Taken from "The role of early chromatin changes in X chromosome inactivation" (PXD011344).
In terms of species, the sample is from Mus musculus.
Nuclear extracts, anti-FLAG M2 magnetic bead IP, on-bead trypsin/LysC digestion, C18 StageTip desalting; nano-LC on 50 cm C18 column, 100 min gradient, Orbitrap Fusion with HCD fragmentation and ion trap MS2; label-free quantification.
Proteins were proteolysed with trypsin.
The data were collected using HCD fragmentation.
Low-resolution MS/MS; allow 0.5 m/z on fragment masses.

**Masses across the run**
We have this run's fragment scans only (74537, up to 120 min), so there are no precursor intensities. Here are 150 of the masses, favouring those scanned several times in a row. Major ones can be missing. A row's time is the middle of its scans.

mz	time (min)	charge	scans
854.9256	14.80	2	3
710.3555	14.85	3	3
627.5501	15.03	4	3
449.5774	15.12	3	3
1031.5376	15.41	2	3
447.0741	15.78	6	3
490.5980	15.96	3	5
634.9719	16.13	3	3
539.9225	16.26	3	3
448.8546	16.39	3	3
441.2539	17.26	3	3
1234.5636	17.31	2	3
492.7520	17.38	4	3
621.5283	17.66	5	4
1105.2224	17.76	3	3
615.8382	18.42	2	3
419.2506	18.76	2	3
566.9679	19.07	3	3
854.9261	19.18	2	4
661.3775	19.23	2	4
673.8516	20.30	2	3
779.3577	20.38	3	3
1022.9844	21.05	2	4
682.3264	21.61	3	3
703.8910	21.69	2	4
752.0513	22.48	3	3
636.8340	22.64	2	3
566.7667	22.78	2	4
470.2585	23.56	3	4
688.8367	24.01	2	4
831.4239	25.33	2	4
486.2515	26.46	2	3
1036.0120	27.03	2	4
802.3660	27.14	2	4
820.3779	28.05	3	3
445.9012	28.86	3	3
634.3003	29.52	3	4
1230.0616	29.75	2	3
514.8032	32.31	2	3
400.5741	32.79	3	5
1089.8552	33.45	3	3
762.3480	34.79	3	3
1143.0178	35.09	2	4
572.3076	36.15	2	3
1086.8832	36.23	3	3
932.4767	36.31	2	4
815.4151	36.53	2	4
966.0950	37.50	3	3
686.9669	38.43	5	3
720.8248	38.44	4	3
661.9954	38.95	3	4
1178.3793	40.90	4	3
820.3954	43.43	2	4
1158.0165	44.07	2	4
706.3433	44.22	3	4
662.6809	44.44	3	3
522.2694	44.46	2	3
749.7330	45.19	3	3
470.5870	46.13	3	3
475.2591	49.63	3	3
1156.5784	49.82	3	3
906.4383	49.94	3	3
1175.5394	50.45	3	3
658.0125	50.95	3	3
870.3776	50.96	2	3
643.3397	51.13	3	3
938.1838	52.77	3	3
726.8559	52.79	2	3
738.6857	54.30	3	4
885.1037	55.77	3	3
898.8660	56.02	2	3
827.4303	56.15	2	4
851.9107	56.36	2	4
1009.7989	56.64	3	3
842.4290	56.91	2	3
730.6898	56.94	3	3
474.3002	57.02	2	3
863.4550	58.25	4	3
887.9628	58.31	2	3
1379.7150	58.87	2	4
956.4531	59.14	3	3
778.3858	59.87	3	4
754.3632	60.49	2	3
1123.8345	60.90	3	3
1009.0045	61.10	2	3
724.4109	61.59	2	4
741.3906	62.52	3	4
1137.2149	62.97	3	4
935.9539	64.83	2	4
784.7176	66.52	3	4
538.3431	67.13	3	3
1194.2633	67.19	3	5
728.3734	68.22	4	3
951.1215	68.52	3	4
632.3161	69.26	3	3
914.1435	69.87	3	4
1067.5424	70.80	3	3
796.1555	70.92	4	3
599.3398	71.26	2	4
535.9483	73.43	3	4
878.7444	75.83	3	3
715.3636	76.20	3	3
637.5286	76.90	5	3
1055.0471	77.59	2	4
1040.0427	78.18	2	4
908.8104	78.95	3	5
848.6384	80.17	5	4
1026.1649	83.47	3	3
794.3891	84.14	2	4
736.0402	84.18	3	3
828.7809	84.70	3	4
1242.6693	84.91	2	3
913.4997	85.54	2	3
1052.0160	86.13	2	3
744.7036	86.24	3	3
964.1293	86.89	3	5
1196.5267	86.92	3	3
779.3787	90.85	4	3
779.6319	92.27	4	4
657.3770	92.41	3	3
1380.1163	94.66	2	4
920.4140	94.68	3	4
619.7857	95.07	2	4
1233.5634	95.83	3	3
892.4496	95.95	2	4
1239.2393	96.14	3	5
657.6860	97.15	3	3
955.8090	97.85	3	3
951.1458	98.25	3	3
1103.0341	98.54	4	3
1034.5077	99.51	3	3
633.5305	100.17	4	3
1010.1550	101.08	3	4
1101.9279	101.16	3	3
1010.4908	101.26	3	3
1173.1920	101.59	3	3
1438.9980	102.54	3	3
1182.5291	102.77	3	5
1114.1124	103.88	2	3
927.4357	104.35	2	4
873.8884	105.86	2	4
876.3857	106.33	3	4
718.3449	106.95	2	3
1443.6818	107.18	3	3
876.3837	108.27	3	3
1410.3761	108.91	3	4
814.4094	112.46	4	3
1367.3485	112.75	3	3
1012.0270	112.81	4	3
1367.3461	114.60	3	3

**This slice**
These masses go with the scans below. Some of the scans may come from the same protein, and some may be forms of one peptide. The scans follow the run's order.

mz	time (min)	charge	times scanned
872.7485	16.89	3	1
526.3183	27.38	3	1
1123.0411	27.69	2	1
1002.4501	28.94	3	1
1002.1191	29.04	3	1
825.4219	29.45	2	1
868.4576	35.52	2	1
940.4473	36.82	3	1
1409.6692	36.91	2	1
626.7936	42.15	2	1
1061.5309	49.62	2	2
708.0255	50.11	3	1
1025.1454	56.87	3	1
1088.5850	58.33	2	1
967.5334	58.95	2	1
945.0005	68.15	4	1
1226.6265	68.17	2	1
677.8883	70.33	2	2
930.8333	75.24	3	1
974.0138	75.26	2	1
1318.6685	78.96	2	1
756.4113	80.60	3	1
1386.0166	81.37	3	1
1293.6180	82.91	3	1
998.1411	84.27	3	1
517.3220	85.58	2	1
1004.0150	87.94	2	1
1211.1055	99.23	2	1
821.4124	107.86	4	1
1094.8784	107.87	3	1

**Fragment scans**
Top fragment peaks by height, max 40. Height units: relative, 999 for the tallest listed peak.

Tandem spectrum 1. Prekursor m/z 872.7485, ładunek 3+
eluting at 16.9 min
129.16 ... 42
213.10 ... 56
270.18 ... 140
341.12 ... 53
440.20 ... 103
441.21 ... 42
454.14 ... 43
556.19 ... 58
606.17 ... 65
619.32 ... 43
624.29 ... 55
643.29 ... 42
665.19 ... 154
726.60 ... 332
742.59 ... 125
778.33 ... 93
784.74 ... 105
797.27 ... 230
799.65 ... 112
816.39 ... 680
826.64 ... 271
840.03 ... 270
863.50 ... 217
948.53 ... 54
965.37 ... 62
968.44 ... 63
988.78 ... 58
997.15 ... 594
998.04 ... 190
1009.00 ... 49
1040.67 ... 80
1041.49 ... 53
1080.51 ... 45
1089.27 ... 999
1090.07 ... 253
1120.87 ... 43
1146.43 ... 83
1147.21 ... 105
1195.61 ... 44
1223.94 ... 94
Candidate peptides:
1. VAGPDPSPEDSPNQRTPEPEAAQAR | fairly confident
Protein: Ankyrin repeat domain-containing protein SOWAHB (Sowahb, Q8BZW2)
Fragment annotation: 440.20 is b(5), 441.21 is b(5) isotope, 606.17 is b(7)-H2O, 624.29 is b(7), 665.19 is y(18)+++, 726.60 is y(20)+++, 742.59 is y(7), 797.27 is y(22)+++, 826.64 is y(15)++, 840.03 is y(24)+++, 948.53 is y(17)++, 965.37 is b(10), 968.44 is y(9), 997.15 is y(18)++, 1040.67 is y(19)++, 1089.27 is y(20)++, 1146.43 is y(21)++, 1223.94 is y(23)++

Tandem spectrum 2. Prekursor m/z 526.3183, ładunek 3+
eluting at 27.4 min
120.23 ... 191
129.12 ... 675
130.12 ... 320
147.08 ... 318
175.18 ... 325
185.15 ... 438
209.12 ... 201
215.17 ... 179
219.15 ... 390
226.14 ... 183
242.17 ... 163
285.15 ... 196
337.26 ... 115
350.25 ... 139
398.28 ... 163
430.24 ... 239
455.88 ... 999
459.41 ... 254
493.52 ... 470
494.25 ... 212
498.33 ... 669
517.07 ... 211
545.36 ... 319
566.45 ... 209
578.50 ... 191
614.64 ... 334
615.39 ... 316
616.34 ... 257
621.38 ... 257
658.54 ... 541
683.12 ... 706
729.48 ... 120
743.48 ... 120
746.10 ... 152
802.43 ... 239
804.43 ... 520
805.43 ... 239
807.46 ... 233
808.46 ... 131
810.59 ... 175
Candidate peptides:
1. VLHAQILEKDAVIK | confident
Protein: Angiomotin-like protein 2 (Amotl2, Q8K371)
Fragment annotation: 129.12 is y(1)-H2O, 147.08 is y(1), 185.15 is a(2), 242.17 is y(2)-H2O, 337.26 is y(6)++, 350.25 is b(3), 430.24 is y(4), 455.88 is y(12)+++, 493.52 is y(13)+++, 517.07 is b(9)++, 545.36 is y(5), 614.64 is y(11)++, 683.12 is y(12)++, 802.43 is y(7)

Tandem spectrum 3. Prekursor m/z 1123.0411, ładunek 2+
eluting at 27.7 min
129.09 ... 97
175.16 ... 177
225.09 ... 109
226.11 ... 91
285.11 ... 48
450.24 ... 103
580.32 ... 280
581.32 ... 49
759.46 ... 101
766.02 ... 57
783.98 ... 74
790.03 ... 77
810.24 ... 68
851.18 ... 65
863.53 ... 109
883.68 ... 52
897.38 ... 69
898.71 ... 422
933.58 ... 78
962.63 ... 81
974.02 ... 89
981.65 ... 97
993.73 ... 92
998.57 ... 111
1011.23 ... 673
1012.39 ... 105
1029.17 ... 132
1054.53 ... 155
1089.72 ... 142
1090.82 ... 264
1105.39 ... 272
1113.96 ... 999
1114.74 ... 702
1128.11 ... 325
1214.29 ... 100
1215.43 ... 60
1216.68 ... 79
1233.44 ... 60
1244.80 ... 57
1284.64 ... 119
Candidate peptides:
1. HSPQPSPSSSFNEGLLPGNHR | fairly confident
Protein: Angiomotin-like protein 2 (Amotl2, Q8K371)
Fragment annotation: 175.16 is y(1), 225.09 is b(2), 450.24 is b(4), 580.32 is y(5), 581.32 is y(5) isotope, 863.53 is y(8), 898.71 is y(17)++, 962.63 is y(18)++, 1011.23 is y(19)++, 1054.53 is y(20)++, 1113.96 is prec-H2O++

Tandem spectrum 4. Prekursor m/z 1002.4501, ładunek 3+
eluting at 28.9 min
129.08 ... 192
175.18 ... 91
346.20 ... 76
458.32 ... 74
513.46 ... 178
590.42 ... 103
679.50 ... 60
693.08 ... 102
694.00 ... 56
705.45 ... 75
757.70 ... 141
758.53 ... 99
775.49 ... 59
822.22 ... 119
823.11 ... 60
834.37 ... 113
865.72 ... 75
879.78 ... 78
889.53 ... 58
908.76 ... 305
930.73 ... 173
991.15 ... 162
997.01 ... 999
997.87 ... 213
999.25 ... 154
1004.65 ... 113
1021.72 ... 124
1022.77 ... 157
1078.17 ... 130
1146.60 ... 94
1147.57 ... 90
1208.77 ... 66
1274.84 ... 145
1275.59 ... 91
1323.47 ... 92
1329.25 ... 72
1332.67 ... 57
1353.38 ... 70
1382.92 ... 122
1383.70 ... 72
Candidate peptides:
1. KLTDTSKDDEN(deam)HEESEALQEDMLGNR | leaning
2. KLTDTSKDDENHEESEALQ(deam)EDMLGNR | doubtful
The doubt is over which residue is modified.
Protein: Cell division cycle and apoptosis regulator protein 1 (Ccar1, Q8CH18)
Fragment annotation under the best match: 175.18 is y(1), 346.20 is y(3), 458.32 is b(4), 590.42 is y(5), 705.45 is y(6), 757.70 is b(13)++, 822.22 is b(14)++, 834.37 is y(7), 865.72 is b(15)++, 879.78 is y(15)++, 889.53 is b(8), 930.73 is b(16)++, 1004.65 is b(9), 1022.77 is b(18)++, 1146.60 is y(10), 1208.77 is b(21)++, 1274.84 is y(22)++, 1275.59 is y(11), 1382.92 is y(24)++

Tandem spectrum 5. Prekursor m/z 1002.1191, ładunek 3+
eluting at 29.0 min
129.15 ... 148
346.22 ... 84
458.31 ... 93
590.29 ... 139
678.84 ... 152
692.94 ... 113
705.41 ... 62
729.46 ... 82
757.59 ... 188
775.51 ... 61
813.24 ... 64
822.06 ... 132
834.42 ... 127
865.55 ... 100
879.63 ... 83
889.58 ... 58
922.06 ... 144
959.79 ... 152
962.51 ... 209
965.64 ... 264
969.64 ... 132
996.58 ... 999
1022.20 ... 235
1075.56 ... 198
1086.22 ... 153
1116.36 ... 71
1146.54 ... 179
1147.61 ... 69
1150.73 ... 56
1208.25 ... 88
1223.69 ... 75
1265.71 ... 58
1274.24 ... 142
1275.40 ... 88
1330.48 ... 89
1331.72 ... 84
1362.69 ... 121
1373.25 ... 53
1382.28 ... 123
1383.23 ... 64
Candidate peptides:
1. KLTDTSKDDENHEESEALQEDMLGNR | confident
Protein: Cell division cycle and apoptosis regulator protein 1 (Ccar1, Q8CH18)
Fragment annotation: 346.22 is y(3), 458.31 is b(4), 590.29 is y(5), 692.94 is b(12)++, 705.41 is y(6), 757.59 is b(13)++, 822.06 is b(14)++, 834.42 is y(7), 865.55 is b(15)++, 879.63 is y(15)++, 889.58 is b(8), 922.06 is y(24)+++, 959.79 is y(25)+++, 962.51 is y(8), 965.64 is b(17)++, 996.58 is prec-H2O+++, 1022.20 is b(18)++, 1075.56 is y(9), 1086.22 is b(19)++, 1146.54 is y(10), 1147.61 is y(10) isotope, 1150.73 is b(20)++, 1208.25 is b(21)++, 1223.69 is y(21)++, 1274.24 is y(22)++, 1330.48 is b(23)++, 1362.69 is y(12), 1373.25 is y(24)-H2O++, 1382.28 is y(24)++

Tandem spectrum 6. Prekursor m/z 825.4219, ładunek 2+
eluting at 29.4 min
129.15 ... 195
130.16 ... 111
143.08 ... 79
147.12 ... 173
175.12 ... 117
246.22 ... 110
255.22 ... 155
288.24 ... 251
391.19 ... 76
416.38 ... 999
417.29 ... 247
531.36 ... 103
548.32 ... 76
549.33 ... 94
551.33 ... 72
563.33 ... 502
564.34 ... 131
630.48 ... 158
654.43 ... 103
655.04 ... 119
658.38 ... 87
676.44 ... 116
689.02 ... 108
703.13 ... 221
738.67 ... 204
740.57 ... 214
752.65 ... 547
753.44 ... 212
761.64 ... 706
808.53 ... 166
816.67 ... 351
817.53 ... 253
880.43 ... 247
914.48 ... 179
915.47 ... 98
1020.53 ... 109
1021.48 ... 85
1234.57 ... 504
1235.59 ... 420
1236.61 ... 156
Candidate peptides:
1. KFEEEELDDVLRK | fairly confident
2. KFEEEELDVDLRK | doubtful
The peaks leave doubt about the order of one residue pair.
Protein: Probable JmjC domain-containing histone demethylation protein 2C (Jmjd1c, Q69ZK6)
Fragment annotation under the best match: 129.15 is y(1)-H2O, 147.12 is y(1), 416.38 is y(3), 417.29 is y(3) isotope, 630.48 is y(5), 752.65 is b(12)++ or y(12)-H2O++, 761.64 is y(12)++, 816.67 is prec-H2O++, 1020.53 is b(8), 1021.48 is b(8) isotope, 1234.57 is b(10), 1235.59 is b(10) isotope

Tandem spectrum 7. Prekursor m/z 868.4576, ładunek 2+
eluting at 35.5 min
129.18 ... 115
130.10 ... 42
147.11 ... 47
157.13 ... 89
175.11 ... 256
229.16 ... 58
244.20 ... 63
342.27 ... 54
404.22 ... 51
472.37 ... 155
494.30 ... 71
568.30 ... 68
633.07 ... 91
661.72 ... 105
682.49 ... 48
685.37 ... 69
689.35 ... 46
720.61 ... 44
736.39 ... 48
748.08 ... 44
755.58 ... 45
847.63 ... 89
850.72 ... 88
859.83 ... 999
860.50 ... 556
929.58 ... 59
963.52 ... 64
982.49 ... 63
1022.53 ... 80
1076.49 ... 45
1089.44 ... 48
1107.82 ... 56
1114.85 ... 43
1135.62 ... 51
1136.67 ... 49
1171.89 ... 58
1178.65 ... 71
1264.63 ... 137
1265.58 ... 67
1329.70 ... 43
Candidate peptides:
1. RSYSAGNASQLELLAR | confident
Protein: KN motif and ankyrin repeat domains 1 (Kank1, E9Q238)
Fragment annotation: 129.18 is a(1), 157.13 is y(1)-H2O, 175.11 is y(1), 229.16 is y(2)-NH3, 244.20 is b(2), 342.27 is y(3)-NH3, 404.22 is b(8)++, 472.37 is y(4), 494.30 is b(4), 568.30 is b(11)++, 633.07 is b(12)++, 689.35 is b(13)++, 736.39 is b(7), 859.83 is prec-H2O++, 929.58 is y(8), 1022.53 is b(10), 1135.62 is b(11), 1264.63 is b(12), 1265.58 is b(12) isotope, 1329.70 is y(13)

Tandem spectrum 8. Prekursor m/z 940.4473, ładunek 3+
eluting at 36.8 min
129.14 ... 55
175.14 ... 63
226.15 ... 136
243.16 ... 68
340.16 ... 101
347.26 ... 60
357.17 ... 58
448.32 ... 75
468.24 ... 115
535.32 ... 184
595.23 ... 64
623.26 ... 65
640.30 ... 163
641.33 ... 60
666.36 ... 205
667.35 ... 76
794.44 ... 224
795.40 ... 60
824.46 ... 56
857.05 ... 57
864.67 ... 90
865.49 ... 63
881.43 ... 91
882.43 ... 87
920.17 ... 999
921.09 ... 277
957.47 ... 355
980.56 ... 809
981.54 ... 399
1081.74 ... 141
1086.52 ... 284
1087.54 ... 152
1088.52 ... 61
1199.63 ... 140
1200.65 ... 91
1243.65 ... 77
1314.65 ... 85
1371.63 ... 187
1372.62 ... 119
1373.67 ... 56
Candidate peptides:
1. KTTTYTQGVPQNQGDLEYQMSTTAR via the M+1 peak | leaning
Protein: Junction plakoglobin (Jup, Q02257), if the peptide is right
Fragment annotation: 175.14 is y(1), 347.26 is y(3), 448.32 is y(4), 535.32 is y(5), 595.23 is b(5), 666.36 is y(6), 667.35 is y(6) isotope, 794.44 is y(7), 795.40 is y(7) isotope, 824.46 is b(7), 881.43 is b(8), 920.17 is y(16)++, 957.47 is y(8), 980.56 is b(9), 981.54 is b(9) isotope, 1086.52 is y(9), 1087.54 is y(9) isotope, 1199.63 is y(10), 1200.65 is y(10) isotope, 1314.65 is y(11), 1371.63 is y(12), 1372.62 is y(12) isotope

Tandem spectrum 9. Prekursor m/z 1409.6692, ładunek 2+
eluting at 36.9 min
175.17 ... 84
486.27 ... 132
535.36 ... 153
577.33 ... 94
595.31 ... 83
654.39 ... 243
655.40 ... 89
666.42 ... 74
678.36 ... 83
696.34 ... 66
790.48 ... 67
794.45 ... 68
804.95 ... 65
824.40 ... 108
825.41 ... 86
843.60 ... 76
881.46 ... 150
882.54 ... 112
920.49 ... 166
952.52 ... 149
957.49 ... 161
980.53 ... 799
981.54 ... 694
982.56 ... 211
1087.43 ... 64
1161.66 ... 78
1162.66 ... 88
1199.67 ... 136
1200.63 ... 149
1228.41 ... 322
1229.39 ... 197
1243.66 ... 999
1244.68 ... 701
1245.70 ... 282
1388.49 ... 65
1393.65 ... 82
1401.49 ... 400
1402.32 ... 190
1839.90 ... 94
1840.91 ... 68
Candidate peptides:
1. KTTTYTQGVPQNQGDLEYQMSTTAR | confident
Protein: Junction plakoglobin (Jup, Q02257)
Fragment annotation: 175.17 is y(1), 535.36 is y(5), 577.33 is b(5)-H2O, 595.31 is b(5), 666.42 is y(6), 678.36 is b(6)-H2O, 696.34 is b(6), 794.45 is y(7), 824.40 is b(7), 881.46 is b(8), 952.52 is a(9), 957.49 is y(8), 980.53 is b(9), 1199.67 is y(10)

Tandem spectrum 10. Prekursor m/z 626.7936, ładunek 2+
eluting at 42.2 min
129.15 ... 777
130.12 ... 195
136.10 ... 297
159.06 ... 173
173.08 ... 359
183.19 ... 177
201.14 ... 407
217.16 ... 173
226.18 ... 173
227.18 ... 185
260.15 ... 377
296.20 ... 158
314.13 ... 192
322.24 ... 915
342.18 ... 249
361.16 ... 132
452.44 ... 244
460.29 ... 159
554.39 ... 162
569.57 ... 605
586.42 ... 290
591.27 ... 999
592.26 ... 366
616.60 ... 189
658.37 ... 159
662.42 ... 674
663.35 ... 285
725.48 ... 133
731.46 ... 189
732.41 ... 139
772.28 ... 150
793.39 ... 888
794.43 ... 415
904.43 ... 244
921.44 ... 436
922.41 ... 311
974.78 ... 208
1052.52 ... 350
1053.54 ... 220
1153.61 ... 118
Candidate peptides:
1. VTMQMAPGDFR | confident
Protein: KN motif and ankyrin repeat domains 1 (Kank1, E9Q238)
Fragment annotation: 173.08 is a(2), 183.19 is b(2)-H2O, 201.14 is b(2), 296.20 is y(5)++, 314.13 is b(3)-H2O, 322.24 is y(2), 452.44 is y(8)-H2O++, 460.29 is b(4), 591.27 is y(5), 592.26 is y(5) isotope, 662.42 is y(6), 663.35 is y(6) isotope, 793.39 is y(7), 794.43 is y(7) isotope, 904.43 is y(8)-NH3, 921.44 is y(8), 922.41 is y(8) isotope, 1052.52 is y(9), 1053.54 is y(9) isotope, 1153.61 is y(10)

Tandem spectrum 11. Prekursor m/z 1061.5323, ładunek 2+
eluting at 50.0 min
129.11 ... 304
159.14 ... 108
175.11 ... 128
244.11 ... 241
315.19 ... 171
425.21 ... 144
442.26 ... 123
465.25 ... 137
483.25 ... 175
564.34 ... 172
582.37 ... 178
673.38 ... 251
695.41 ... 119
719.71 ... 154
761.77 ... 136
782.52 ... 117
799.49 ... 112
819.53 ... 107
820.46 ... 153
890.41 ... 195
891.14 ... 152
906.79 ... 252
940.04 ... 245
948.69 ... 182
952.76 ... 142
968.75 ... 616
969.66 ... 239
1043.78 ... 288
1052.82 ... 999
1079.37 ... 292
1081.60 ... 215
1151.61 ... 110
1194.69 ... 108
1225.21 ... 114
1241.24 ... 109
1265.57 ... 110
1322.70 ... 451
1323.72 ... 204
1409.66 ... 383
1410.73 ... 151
Candidate peptides:
1. SVGVGTVLSGNSEFDRPCAVK | fairly confident
Protein: KN motif and ankyrin repeat domains 1 (Kank1, E9Q238)
Fragment annotation: 129.11 is y(1)-H2O, 159.14 is a(2), 244.11 is b(3), 315.19 is a(4), 483.25 is b(6)-H2O, 582.37 is b(7)-H2O, 673.38 is y(6), 695.41 is b(8)-H2O, 761.77 is y(14)++, 782.52 is b(9)-H2O, 890.41 is y(17)++, 940.04 is y(18)++, 968.75 is y(19)++, 1052.82 is prec-H2O++, 1151.61 is y(10), 1265.57 is y(11), 1322.70 is y(12), 1323.72 is y(12) isotope, 1409.66 is y(13), 1410.73 is y(13) isotope

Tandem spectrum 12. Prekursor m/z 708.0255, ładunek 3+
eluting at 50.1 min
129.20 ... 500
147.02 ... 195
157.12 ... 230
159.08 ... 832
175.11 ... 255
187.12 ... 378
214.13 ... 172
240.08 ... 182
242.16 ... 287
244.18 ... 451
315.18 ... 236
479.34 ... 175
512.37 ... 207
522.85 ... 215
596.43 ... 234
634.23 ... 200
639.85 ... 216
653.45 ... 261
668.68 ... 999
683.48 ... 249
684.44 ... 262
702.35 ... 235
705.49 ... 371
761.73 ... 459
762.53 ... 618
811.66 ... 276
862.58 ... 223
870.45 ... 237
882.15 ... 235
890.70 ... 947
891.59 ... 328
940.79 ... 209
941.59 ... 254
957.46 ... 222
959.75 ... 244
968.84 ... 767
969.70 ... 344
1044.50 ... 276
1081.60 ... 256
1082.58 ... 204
Same neutral mass as scan 11, at another charge and at about the same time. Shared peaks include that scan's b(3), y(14)++, y(17)++ and y(19)++.
Candidate peptides:
1. SVGVGTVLSGNSEFDRPCAVK | fairly confident
Protein: KN motif and ankyrin repeat domains 1 (Kank1, E9Q238)
Fragment annotation: 129.20 is y(1)-H2O, 147.02 is y(1), 159.08 is a(2), 187.12 is b(2), 244.18 is b(3), 315.18 is a(4), 702.35 is prec-H2O+++, 705.49 is y(13)++, 761.73 is y(14)++, 811.66 is y(15)++, 890.70 is y(17)++, 968.84 is y(19)++

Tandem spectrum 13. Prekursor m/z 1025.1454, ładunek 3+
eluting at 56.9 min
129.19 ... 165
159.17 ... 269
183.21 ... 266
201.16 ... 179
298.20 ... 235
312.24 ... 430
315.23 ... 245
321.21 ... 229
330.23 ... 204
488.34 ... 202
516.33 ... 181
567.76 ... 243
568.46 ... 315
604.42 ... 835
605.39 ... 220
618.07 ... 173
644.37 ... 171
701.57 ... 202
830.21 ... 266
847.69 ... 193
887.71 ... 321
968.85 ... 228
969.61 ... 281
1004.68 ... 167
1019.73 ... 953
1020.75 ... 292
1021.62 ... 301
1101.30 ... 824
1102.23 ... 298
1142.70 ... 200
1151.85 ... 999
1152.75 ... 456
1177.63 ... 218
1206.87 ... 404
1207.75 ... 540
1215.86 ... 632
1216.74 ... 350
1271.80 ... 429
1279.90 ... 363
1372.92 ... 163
Candidate peptides:
1. VTEWQQTYTYDSGIHSGVNTCVPSVSSK | confident
Protein: Junction plakoglobin (Jup, Q02257)
Fragment annotation: 129.19 is y(1)-H2O, 159.17 is imm W, 183.21 is b(2)-H2O, 201.16 is b(2), 312.24 is b(3)-H2O, 321.21 is y(3), 330.23 is b(3), 488.34 is a(4), 516.33 is b(4), 604.42 is y(6), 605.39 is y(6) isotope, 644.37 is b(5), 701.57 is y(14)++, 830.21 is y(17)++, 887.71 is y(18)++, 1004.68 is y(10)-NH3, 1019.73 is y(20)++, 1021.62 is y(10), 1101.30 is y(21)++, 1142.70 is y(22)-H2O++, 1151.85 is y(22)++, 1177.63 is y(12), 1206.87 is y(23)-H2O++, 1215.86 is y(23)++, 1279.90 is y(24)++, 1372.92 is y(25)++

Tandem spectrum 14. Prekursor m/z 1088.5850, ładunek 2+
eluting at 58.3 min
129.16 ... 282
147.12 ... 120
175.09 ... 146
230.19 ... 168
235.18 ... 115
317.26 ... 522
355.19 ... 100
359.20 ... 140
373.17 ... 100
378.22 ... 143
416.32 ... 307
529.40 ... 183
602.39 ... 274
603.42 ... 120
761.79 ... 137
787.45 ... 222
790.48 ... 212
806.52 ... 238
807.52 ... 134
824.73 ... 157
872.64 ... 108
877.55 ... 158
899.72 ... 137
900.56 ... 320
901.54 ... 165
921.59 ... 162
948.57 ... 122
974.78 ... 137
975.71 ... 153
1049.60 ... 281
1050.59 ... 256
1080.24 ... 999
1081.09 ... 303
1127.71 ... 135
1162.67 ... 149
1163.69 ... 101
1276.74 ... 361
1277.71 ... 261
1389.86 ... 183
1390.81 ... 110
Candidate peptides:
1. TKESGVGQINIQDNYLVGLK | confident
Protein: KN motif and ankyrin repeat domains 1 (Kank1, E9Q238)
Fragment annotation: 129.16 is y(1)-H2O, 147.12 is y(1), 230.19 is b(2), 317.26 is y(3), 359.20 is b(3), 416.32 is y(4), 529.40 is y(5), 602.39 is b(6), 603.42 is b(6) isotope, 787.45 is b(8), 806.52 is y(7), 807.52 is y(7) isotope, 824.73 is b(15)++, 900.56 is b(9), 901.54 is b(9) isotope, 921.59 is y(8), 1049.60 is y(9), 1127.71 is b(11), 1162.67 is y(10), 1163.69 is y(10) isotope, 1276.74 is y(11), 1277.71 is y(11) isotope, 1389.86 is y(12), 1390.81 is y(12) isotope

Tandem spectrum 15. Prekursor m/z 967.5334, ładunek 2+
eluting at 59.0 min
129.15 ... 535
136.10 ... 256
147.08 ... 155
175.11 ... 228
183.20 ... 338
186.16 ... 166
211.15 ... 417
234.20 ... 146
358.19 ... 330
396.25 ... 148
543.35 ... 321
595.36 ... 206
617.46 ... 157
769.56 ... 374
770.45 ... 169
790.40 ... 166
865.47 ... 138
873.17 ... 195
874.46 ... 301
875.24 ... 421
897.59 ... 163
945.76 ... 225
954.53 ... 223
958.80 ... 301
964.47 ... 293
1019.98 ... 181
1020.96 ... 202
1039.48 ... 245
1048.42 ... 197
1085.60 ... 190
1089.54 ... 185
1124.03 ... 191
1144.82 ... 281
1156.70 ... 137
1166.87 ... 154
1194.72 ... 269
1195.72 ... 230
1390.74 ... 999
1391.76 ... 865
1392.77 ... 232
Candidate peptides:
1. GKPIFPVYSLVQSSSPAR via the M+1 peak | leaning
Protein: Ankyrin repeat domain-containing protein SOWAHB (Sowahb, Q8BZW2), if the peptide is right
Fragment annotation: 136.10 is imm Y, 175.11 is y(1), 186.16 is b(2), 396.25 is b(4), 543.35 is b(5), 769.56 is y(14)++, 865.47 is y(16)-H2O++, 874.46 is y(16)++ or a(8), 1085.60 is b(10)-NH3, 1194.72 is y(11), 1195.72 is y(11) isotope, 1390.74 is y(13), 1391.76 is y(13) isotope

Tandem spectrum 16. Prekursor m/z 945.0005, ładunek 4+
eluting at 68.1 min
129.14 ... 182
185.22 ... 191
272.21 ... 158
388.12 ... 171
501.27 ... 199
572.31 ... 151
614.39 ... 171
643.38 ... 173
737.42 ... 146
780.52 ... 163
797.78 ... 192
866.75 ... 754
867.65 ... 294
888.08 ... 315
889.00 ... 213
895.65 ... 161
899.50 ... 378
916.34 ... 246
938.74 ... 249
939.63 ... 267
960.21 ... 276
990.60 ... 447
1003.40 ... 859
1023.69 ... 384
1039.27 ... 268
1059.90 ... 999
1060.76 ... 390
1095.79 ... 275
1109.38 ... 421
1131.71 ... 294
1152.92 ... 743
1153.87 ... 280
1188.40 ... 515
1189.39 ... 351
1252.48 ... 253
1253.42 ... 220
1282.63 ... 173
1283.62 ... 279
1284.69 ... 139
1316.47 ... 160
Candidate peptides:
1. VIQNSAECTEAQQASVLSSVPALKGEIPSPQLTRPK | fairly confident
Protein: Multiple ankyrin repeats single KH domain binding protein 3 (Maskbp3, F6RUI8)
Fragment annotation: 129.14 is y(1)-H2O, 185.22 is a(2), 501.27 is y(4), 614.39 is y(5), 737.42 is b(14)++, 866.75 is y(16)++, 916.34 is y(17)++, 1003.40 is y(19)++, 1023.69 is y(9) or b(20)++, 1059.90 is y(20)++, 1109.38 is y(21)++, 1152.92 is y(22)++, 1188.40 is y(23)++, 1252.48 is y(24)++, 1316.47 is y(25)++

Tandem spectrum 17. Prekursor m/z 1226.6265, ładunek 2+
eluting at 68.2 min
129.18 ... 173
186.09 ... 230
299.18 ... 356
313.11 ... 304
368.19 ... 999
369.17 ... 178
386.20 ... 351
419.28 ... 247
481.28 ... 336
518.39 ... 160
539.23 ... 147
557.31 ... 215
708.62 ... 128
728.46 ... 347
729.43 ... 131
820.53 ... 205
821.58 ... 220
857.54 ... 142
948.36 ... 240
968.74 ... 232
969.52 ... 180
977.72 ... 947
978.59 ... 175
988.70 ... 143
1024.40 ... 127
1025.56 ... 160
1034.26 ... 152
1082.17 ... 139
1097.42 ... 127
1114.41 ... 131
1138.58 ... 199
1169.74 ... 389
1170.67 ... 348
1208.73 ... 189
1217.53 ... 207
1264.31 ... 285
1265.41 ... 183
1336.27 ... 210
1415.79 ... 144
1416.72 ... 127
Candidate peptides:
1. NALSIPNTPEPTTMQEPLVGSQK | confident
Protein: HMG box transcription factor BBX (Bbx, Q8VBW5)
Fragment annotation: 129.18 is y(1)-H2O, 186.09 is b(2), 299.18 is b(3), 368.19 is b(4)-H2O, 386.20 is b(4), 419.28 is y(4), 481.28 is b(5)-H2O, 518.39 is y(5), 708.62 is y(13)++, 728.46 is y(7), 729.43 is y(7) isotope, 821.58 is y(15)++, 857.54 is y(8), 977.72 is y(18)++, 1034.26 is y(19)++, 1169.74 is y(22)++, 1415.79 is y(13), 1416.72 is y(13) isotope

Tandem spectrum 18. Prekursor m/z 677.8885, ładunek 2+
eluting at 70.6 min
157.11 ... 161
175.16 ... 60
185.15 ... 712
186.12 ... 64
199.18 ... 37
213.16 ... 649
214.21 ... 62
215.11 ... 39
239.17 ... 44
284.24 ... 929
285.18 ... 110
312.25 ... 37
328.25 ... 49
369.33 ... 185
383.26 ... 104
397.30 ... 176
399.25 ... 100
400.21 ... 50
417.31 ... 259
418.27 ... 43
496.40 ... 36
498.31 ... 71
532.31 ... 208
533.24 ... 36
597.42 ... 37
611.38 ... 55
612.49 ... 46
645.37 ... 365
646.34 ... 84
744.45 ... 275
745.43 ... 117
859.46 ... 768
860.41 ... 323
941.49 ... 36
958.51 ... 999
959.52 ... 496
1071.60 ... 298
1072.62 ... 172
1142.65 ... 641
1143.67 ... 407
Candidate peptides:
1. LVAIVDVIDQNR | confident
Protein: Large ribosomal subunit protein eL14 (Rpl14, Q9CR57)
Fragment annotation: 157.11 is y(1)-H2O, 175.16 is y(1), 185.15 is a(2), 213.16 is b(2), 284.24 is b(3), 369.33 is a(4), 397.30 is b(4), 399.25 is y(3)-H2O, 417.31 is y(3), 418.27 is y(3) isotope, 496.40 is b(5), 532.31 is y(4), 533.24 is y(4) isotope, 611.38 is b(6), 645.37 is y(5), 646.34 is y(5) isotope, 744.45 is y(6), 745.43 is y(6) isotope, 859.46 is y(7), 860.41 is y(7) isotope, 941.49 is y(8)-NH3, 958.51 is y(8), 959.52 is y(8) isotope, 1071.60 is y(9), 1072.62 is y(9) isotope, 1142.65 is y(10), 1143.67 is y(10) isotope

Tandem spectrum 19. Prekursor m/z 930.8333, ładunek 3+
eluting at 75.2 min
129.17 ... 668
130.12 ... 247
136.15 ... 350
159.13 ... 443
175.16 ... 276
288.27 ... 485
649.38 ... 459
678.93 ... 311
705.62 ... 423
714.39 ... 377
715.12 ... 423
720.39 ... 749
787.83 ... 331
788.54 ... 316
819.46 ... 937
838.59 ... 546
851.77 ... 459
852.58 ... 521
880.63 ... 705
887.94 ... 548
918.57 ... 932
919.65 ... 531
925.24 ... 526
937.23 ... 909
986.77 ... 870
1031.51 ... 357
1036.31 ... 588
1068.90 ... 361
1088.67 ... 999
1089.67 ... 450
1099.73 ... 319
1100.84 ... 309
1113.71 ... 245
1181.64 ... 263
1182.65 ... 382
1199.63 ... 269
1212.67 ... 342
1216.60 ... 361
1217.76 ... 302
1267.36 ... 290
Candidate peptides:
1. KEVASIRSEVLGSAFQGLVVAGECGVGK | confident
Protein: LINE-1 type transposase domain-containing protein 1 (L1td1, G3UYN0)
Fragment annotation: 129.17 is y(1)-H2O, 649.38 is y(7), 678.93 is b(13)++, 705.62 is b(14)-H2O++, 714.39 is b(14)++, 720.39 is y(8), 819.46 is y(9), 880.63 is b(17)++, 918.57 is y(10), 919.65 is y(10) isotope, 925.24 is prec-H2O+++, 937.23 is b(18)++, 986.77 is b(19)++, 1031.51 is y(11), 1036.31 is b(20)++, 1088.67 is y(12), 1089.67 is y(12) isotope, 1099.73 is b(10), 1199.63 is y(13)-NH3, 1212.67 is b(11), 1216.60 is y(13), 1267.36 is y(26)++

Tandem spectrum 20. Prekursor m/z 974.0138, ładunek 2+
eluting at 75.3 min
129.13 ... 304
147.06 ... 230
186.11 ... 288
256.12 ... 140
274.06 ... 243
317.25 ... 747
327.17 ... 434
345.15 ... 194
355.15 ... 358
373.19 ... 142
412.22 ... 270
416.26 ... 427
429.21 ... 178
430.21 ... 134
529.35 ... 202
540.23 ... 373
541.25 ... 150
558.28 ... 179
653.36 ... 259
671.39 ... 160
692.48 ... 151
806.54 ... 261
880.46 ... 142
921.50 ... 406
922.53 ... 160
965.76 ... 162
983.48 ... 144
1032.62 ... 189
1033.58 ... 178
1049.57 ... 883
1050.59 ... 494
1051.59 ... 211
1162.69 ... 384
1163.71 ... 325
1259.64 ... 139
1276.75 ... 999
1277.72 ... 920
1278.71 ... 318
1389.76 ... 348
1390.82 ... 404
Relative to scan 14, this peptide measures about 229.14 Da lighter. The peaks in common include scan 14's y(4), y(5), y(7), y(8), y(9), y(10), y(11) and y(12). Moved by the same mass: that scan's b(6) to 373.19 (b(4) here), b(8) to 558.28 (b(6) here), b(9) to 671.39 (b(7) here).
Candidate peptides:
1. ESGVGQINIQDNYLVGLK | confident
Protein: KN motif and ankyrin repeat domains 1 (Kank1, E9Q238)
Fragment annotation: 129.13 is y(1)-H2O, 147.06 is y(1), 256.12 is b(3)-H2O, 274.06 is b(3), 317.25 is y(3), 345.15 is a(4), 355.15 is b(4)-H2O, 373.19 is b(4), 412.22 is b(5)-H2O, 416.26 is y(4), 430.21 is b(5), 529.35 is y(5), 540.23 is b(6)-H2O, 558.28 is b(6), 653.36 is b(7)-H2O, 671.39 is b(7), 692.48 is y(6), 806.54 is y(7), 880.46 is b(9)-H2O, 921.50 is y(8), 922.53 is y(8) isotope, 965.76 is prec-NH3++, 1032.62 is y(9)-NH3, 1049.57 is y(9), 1050.59 is y(9) isotope, 1162.69 is y(10), 1163.71 is y(10) isotope, 1259.64 is y(11)-NH3, 1276.75 is y(11), 1277.72 is y(11) isotope, 1389.76 is y(12)

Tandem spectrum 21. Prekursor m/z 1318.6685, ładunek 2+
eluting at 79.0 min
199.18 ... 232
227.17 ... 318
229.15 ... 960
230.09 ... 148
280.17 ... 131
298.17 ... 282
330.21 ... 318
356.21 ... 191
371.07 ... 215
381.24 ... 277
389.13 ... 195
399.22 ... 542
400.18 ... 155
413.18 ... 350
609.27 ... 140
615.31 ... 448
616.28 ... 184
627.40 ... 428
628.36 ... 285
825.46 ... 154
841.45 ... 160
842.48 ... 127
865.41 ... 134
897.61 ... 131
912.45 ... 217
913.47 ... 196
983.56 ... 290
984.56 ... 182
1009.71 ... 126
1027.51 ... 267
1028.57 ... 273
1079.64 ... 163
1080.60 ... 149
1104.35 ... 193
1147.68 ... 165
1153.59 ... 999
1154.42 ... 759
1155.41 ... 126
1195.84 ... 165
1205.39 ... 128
Candidate peptides:
1. LLESGDPEADPASEKLQASAPSLTPI | fairly confident
Protein: Gap junction beta-3 protein (Gjb3, P28231)
Fragment annotation: 199.18 is a(2), 227.17 is b(2), 229.15 is y(2), 330.21 is y(3), 356.21 is b(3), 615.31 is b(6), 616.28 is b(6) isotope, 627.40 is y(6), 841.45 is b(8), 912.45 is b(9), 984.56 is y(10), 1027.51 is b(10), 1079.64 is y(11)-H2O

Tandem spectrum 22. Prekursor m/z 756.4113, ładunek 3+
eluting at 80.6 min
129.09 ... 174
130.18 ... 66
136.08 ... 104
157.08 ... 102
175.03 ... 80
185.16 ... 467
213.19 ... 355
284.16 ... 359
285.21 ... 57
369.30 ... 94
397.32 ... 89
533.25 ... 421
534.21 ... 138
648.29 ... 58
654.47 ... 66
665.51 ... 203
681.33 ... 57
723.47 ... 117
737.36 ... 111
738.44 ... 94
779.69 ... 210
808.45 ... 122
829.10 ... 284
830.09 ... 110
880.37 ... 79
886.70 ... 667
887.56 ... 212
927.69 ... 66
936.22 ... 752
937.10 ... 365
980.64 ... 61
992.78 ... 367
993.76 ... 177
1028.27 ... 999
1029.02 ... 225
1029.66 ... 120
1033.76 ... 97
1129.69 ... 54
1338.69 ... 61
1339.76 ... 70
Against scan 18, the neutral mass is about 912.45 Da heavier. Shared peaks include scan 18's b(2), b(3), b(4) and y(1).
Candidate peptides:
1. LVAIVDVIDQNRALVDGPCTR | confident
Protein: Large ribosomal subunit protein eL14 (Rpl14, Q9CR57)
Fragment annotation: 157.08 is y(1)-H2O, 175.03 is y(1), 185.16 is a(2), 213.19 is b(2), 284.16 is b(3), 369.30 is a(4), 397.32 is b(4), 533.25 is y(5), 534.21 is y(5) isotope, 648.29 is y(6), 665.51 is y(12)++, 779.69 is y(14)++, 829.10 is y(15)++, 886.70 is y(16)++, 936.22 is y(17)++, 992.78 is y(18)++, 1028.27 is y(19)++

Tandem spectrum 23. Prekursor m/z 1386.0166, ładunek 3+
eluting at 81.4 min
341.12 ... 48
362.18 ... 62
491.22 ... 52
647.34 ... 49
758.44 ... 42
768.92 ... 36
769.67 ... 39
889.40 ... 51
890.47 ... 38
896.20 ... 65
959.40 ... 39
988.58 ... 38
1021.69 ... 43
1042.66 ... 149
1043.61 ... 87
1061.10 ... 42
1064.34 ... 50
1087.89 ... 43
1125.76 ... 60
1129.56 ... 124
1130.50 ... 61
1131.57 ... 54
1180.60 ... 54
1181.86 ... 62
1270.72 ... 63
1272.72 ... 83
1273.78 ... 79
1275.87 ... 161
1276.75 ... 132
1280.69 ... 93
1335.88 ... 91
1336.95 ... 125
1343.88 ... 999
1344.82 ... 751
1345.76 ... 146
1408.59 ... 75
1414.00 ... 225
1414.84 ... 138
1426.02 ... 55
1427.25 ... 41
Candidate peptides: unknown

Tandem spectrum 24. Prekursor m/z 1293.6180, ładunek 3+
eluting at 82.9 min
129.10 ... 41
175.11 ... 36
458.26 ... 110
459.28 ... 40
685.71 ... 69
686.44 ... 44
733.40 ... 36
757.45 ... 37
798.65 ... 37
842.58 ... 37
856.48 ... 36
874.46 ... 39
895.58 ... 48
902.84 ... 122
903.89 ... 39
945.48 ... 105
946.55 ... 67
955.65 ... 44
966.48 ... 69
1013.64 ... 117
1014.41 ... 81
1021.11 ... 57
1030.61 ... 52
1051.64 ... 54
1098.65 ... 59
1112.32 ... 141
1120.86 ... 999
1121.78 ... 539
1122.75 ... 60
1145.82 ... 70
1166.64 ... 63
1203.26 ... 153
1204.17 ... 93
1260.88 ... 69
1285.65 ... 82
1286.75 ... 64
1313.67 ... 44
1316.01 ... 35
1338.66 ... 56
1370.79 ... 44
Candidate peptides:
1. HSSFADTGAAPSALSPESPVLATSPEPWGPSLSASPESR via the M+1 peak | fairly confident
Protein: Chromosome alignment-maintaining phosphoprotein 1 (Champ1, Q8K327)
Fragment annotation: 175.11 is y(1), 458.26 is y(9)-H2O++, 733.40 is y(7), 842.58 is y(16)++, 856.48 is b(9)-H2O, 874.46 is b(9), 945.48 is b(10), 946.55 is b(10) isotope, 955.65 is b(20)++, 1013.64 is y(10)-NH3, 1030.61 is y(10), 1285.65 is a(14), 1313.67 is b(14), 1370.79 is y(13)

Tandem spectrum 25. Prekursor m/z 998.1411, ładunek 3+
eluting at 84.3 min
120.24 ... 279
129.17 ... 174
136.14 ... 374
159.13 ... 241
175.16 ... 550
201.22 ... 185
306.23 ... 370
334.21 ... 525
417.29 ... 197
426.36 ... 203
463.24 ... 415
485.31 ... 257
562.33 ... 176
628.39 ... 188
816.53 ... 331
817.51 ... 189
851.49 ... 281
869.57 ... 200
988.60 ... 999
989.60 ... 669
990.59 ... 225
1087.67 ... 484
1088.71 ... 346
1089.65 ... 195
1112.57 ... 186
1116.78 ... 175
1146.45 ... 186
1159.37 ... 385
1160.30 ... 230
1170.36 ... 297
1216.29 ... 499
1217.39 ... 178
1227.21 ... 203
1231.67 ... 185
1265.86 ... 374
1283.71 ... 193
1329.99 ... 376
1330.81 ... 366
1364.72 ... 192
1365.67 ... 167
Candidate peptides:
1. FWEVISDEHGIDQAGGYVGDSALQLER via the M+1 peak | tentative
2. FWEVISDEHGIDQ(deam)AGGYVGDSALQLER | doubtful
3. FWEVISDEHGIDQAGGYVGDSALQ(deam)LER | doubtful
Protein: Tubulin beta-6 chain (Tubb6, Q922F4)
Fragment annotation under the best match: 136.14 is imm Y, 159.13 is imm W, 175.16 is y(1), 306.23 is a(2), 334.21 is b(2), 417.29 is y(3), 463.24 is b(3), 562.33 is b(4), 816.53 is y(7), 817.51 is y(7) isotope, 988.60 is y(9), 989.60 is y(9) isotope, 1087.67 is y(10), 1159.37 is y(22)++, 1329.99 is y(25)++, 1364.72 is y(13), 1365.67 is y(13) isotope

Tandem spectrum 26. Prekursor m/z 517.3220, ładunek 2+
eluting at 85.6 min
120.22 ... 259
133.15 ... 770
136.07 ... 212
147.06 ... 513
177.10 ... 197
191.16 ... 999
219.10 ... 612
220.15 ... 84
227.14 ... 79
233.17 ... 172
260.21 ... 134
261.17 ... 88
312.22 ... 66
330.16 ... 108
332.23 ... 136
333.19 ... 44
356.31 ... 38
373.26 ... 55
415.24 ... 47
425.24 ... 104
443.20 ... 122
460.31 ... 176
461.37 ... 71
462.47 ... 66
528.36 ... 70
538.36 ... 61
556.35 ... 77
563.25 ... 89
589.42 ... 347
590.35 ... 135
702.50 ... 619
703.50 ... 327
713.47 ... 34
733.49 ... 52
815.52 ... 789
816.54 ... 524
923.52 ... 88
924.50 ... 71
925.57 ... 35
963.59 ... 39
Candidate peptides:
1. AFLLESLLK | fairly confident
Protein: Chromosome alignment-maintaining phosphoprotein 1 (Champ1, Q8K327)
Fragment annotation: 120.22 is imm F, 147.06 is y(1), 191.16 is a(2), 219.10 is b(2), 260.21 is y(2), 332.23 is b(3), 356.31 is y(3)-NH3, 373.26 is y(3), 443.20 is y(4)-NH3, 460.31 is y(4), 461.37 is y(4) isotope, 556.35 is b(5)-H2O, 589.42 is y(5), 590.35 is y(5) isotope, 702.50 is y(6), 703.50 is y(6) isotope, 815.52 is y(7), 816.54 is y(7) isotope

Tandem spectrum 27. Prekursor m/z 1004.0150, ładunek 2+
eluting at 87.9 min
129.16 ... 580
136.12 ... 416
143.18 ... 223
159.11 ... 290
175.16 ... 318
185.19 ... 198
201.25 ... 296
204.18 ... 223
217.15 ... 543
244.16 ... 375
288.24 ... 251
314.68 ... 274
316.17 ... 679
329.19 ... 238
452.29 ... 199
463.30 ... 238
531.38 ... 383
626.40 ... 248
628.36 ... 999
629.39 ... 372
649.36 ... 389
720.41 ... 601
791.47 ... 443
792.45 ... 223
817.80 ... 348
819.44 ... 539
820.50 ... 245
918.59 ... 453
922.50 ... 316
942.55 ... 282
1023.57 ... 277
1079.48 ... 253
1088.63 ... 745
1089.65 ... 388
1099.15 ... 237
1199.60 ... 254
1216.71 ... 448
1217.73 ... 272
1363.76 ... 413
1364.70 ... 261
Against scan 19, this peptide measures about 783.46 Da lighter. Shared peaks include scan 19's y(7), y(8), y(9), y(10), y(12) and y(13). Moved by the same mass: that scan's b(10) to 316.17 (b(3) here).
Candidate peptides:
1. SEVLGSAFQGLVVAGECGVGK | confident
Protein: LINE-1 type transposase domain-containing protein 1 (L1td1, G3UYN0)
Fragment annotation: 129.16 is y(1)-H2O, 204.18 is y(2), 217.15 is b(2), 288.24 is a(3), 316.17 is b(3), 463.30 is y(5), 626.40 is b(7)-H2O, 649.36 is y(7), 720.41 is y(8), 791.47 is b(8), 792.45 is b(8) isotope, 819.44 is y(9), 820.50 is y(9) isotope, 918.59 is y(10), 1088.63 is y(12), 1199.60 is y(13)-NH3, 1216.71 is y(13), 1217.73 is y(13) isotope, 1363.76 is y(14), 1364.70 is y(14) isotope

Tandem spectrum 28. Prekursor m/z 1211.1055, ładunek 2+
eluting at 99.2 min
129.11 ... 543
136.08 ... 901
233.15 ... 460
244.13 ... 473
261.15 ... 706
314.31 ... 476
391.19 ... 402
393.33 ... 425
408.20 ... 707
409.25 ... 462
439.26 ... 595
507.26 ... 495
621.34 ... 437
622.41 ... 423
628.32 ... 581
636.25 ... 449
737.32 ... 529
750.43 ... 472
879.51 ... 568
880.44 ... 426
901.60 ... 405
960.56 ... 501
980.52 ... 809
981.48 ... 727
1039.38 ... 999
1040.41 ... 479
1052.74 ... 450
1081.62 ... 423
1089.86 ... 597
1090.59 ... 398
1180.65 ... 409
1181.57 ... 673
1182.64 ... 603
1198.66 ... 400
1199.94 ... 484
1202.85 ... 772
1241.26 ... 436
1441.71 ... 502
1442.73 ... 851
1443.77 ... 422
Candidate peptides:
1. KDPYFVETPYGFQLDLDFVK | fairly confident
Protein: KN motif and ankyrin repeat domains 1 (Kank1, E9Q238)
Fragment annotation: 129.11 is y(1)-H2O, 136.08 is imm Y, 244.13 is b(2), 393.33 is y(3), 621.34 is y(5), 750.43 is b(6), 879.51 is b(7), 980.52 is b(8), 1089.86 is y(18)++, 1181.57 is y(10), 1182.64 is y(10) isotope, 1441.71 is y(12)

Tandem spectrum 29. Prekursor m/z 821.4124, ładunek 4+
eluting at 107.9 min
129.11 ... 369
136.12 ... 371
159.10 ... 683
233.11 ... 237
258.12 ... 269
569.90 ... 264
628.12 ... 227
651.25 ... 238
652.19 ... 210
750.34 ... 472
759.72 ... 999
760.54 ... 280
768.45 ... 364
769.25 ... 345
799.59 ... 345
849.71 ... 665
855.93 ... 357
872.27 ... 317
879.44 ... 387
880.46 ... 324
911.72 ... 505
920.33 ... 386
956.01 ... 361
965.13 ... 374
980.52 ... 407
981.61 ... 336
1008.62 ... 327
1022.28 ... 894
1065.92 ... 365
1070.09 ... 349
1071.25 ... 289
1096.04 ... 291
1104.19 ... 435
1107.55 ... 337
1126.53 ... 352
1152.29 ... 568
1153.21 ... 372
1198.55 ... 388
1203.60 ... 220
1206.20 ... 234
Against scan 28, this peptide measures about 861.42 Da heavier. Recurring here: scan 28's b(6), b(7) and b(8).
Candidate peptides:
1. KDPYFVETPYGFQLDLDFVKYVDDIQK | confident
Protein: KN motif and ankyrin repeat domains 1 (Kank1, E9Q238)
Fragment annotation: 129.11 is y(1)-H2O, 136.12 is imm Y, 258.12 is y(2)-NH3, 628.12 is y(10)++, 651.25 is b(5), 750.34 is b(6), 768.45 is y(19)+++, 799.59 is y(13)++, 855.93 is y(14)++, 879.44 is b(7), 920.33 is y(15)++, 980.52 is b(8), 1008.62 is y(8), 1022.28 is y(17)++, 1107.55 is y(9), 1152.29 is y(19)++

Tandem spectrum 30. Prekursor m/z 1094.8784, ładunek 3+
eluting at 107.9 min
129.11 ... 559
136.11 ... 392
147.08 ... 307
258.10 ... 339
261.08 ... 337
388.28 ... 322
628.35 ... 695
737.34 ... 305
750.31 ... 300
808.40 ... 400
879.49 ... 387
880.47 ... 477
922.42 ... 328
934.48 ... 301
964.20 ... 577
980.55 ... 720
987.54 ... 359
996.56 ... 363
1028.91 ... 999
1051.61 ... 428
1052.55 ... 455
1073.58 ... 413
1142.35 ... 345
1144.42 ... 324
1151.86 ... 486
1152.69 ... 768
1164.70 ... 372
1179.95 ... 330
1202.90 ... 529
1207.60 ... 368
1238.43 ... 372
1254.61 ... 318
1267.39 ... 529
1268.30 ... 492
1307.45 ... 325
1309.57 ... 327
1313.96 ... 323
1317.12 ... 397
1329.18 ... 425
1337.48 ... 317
Same neutral mass as scan 29, at another charge and at about the same time. Recurring here: scan 29's b(6), b(7) and b(8).
Candidate peptides:
1. KDPYFVETPYGFQLDLDFVKYVDDIQK | fairly confident
Protein: KN motif and ankyrin repeat domains 1 (Kank1, E9Q238)
Fragment annotation: 129.11 is y(1)-H2O, 136.11 is imm Y, 147.08 is y(1), 388.28 is y(3), 750.31 is b(6), 879.49 is b(7), 880.47 is y(7), 980.55 is b(8), 1052.55 is y(26)+++, 1202.90 is y(20)++, 1254.61 is y(10), 1267.39 is y(21)++, 1317.12 is y(22)++

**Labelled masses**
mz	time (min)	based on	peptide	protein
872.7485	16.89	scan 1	VAGPDPSPEDSPNQRTPEPEAAQAR	Sowahb
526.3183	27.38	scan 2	VLHAQILEKDAVIK	Amotl2
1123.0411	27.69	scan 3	HSPQPSPSSSFNEGLLPGNHR	Amotl2
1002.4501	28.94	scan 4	KLTDTSKDDEN(deam)HEESEALQEDMLGNR (site uncertain)	Ccar1
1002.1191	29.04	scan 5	KLTDTSKDDENHEESEALQEDMLGNR	Ccar1
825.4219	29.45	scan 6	KFEEEELDDVLRK	Jmjd1c
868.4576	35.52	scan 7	RSYSAGNASQLELLAR	Kank1
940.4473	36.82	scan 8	KTTTYTQGVPQNQGDLEYQMSTTAR via the M+1 peak (uncertain)	Jup, if the peptide is right
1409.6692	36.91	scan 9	KTTTYTQGVPQNQGDLEYQMSTTAR	Jup
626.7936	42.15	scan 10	VTMQMAPGDFR	Kank1
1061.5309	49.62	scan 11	SVGVGTVLSGNSEFDRPCAVK	Kank1
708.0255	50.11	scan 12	SVGVGTVLSGNSEFDRPCAVK	Kank1
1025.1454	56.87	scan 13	VTEWQQTYTYDSGIHSGVNTCVPSVSSK	Jup
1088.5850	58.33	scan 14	TKESGVGQINIQDNYLVGLK	Kank1
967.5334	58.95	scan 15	GKPIFPVYSLVQSSSPAR via the M+1 peak (uncertain)	Sowahb, if the peptide is right
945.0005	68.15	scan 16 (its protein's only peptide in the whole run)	VIQNSAECTEAQQASVLSSVPALKGEIPSPQLTRPK	Maskbp3 (rests on one peptide)
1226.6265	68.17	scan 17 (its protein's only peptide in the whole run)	NALSIPNTPEPTTMQEPLVGSQK	Bbx (rests on one peptide)
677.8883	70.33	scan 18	LVAIVDVIDQNR	Rpl14
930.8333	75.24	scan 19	KEVASIRSEVLGSAFQGLVVAGECGVGK	L1td1
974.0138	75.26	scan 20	ESGVGQINIQDNYLVGLK	Kank1
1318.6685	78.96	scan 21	LLESGDPEADPASEKLQASAPSLTPI	Gjb3
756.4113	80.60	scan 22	LVAIVDVIDQNRALVDGPCTR	Rpl14
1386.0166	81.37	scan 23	not assigned	-
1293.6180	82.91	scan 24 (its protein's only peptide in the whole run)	HSSFADTGAAPSALSPESPVLATSPEPWGPSLSASPESR via the M+1 peak	Champ1 (rests on one peptide)
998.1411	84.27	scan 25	FWEVISDEHGIDQAGGYVGDSALQLER via the M+1 peak (modification uncertain)	Tubb6
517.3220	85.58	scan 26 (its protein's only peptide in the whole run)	AFLLESLLK	Champ1 (rests on one peptide)
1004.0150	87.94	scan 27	SEVLGSAFQGLVVAGECGVGK	L1td1
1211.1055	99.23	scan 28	KDPYFVETPYGFQLDLDFVK	Kank1
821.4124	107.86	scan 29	KDPYFVETPYGFQLDLDFVKYVDDIQK	Kank1
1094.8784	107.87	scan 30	KDPYFVETPYGFQLDLDFVKYVDDIQK	Kank1

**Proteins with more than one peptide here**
- Scans 2 and 3: 2 peptides of Angiomotin-like protein 2 (Amotl2, Q8K371). These scans cover residues 598-618 and 628-641 of its 772 residues.
- Scans 7, 10, 11, 12, 14, 20, 28, 29 and 30: 7 peptides of KN motif and ankyrin repeat domains 1 (Kank1, E9Q238). These scans cover residues 28-54, 170-180, 322-337 and 740-780 of its 1360 residues.
- Scans 9 and 13: 2 peptides of Junction plakoglobin (Jup, Q02257). These scans cover residues 13-40 and 57-81 of its 745 residues. Scan 8 may belong here too.
- Scans 18 and 22: 2 peptides of Large ribosomal subunit protein eL14 (Rpl14, Q9CR57). These scans cover residues 24-44 of its 217 residues.
- Scans 19 and 27: 2 peptides of LINE-1 type transposase domain-containing protein 1 (L1td1, G3UYN0). These scans cover residues 429-456 of its 848 residues.
- Scans 24 and 26: 2 peptides of Chromosome alignment-maintaining phosphoprotein 1 (Champ1, Q8K327). These scans cover residues 220-258 and 736-744 of its 802 residues.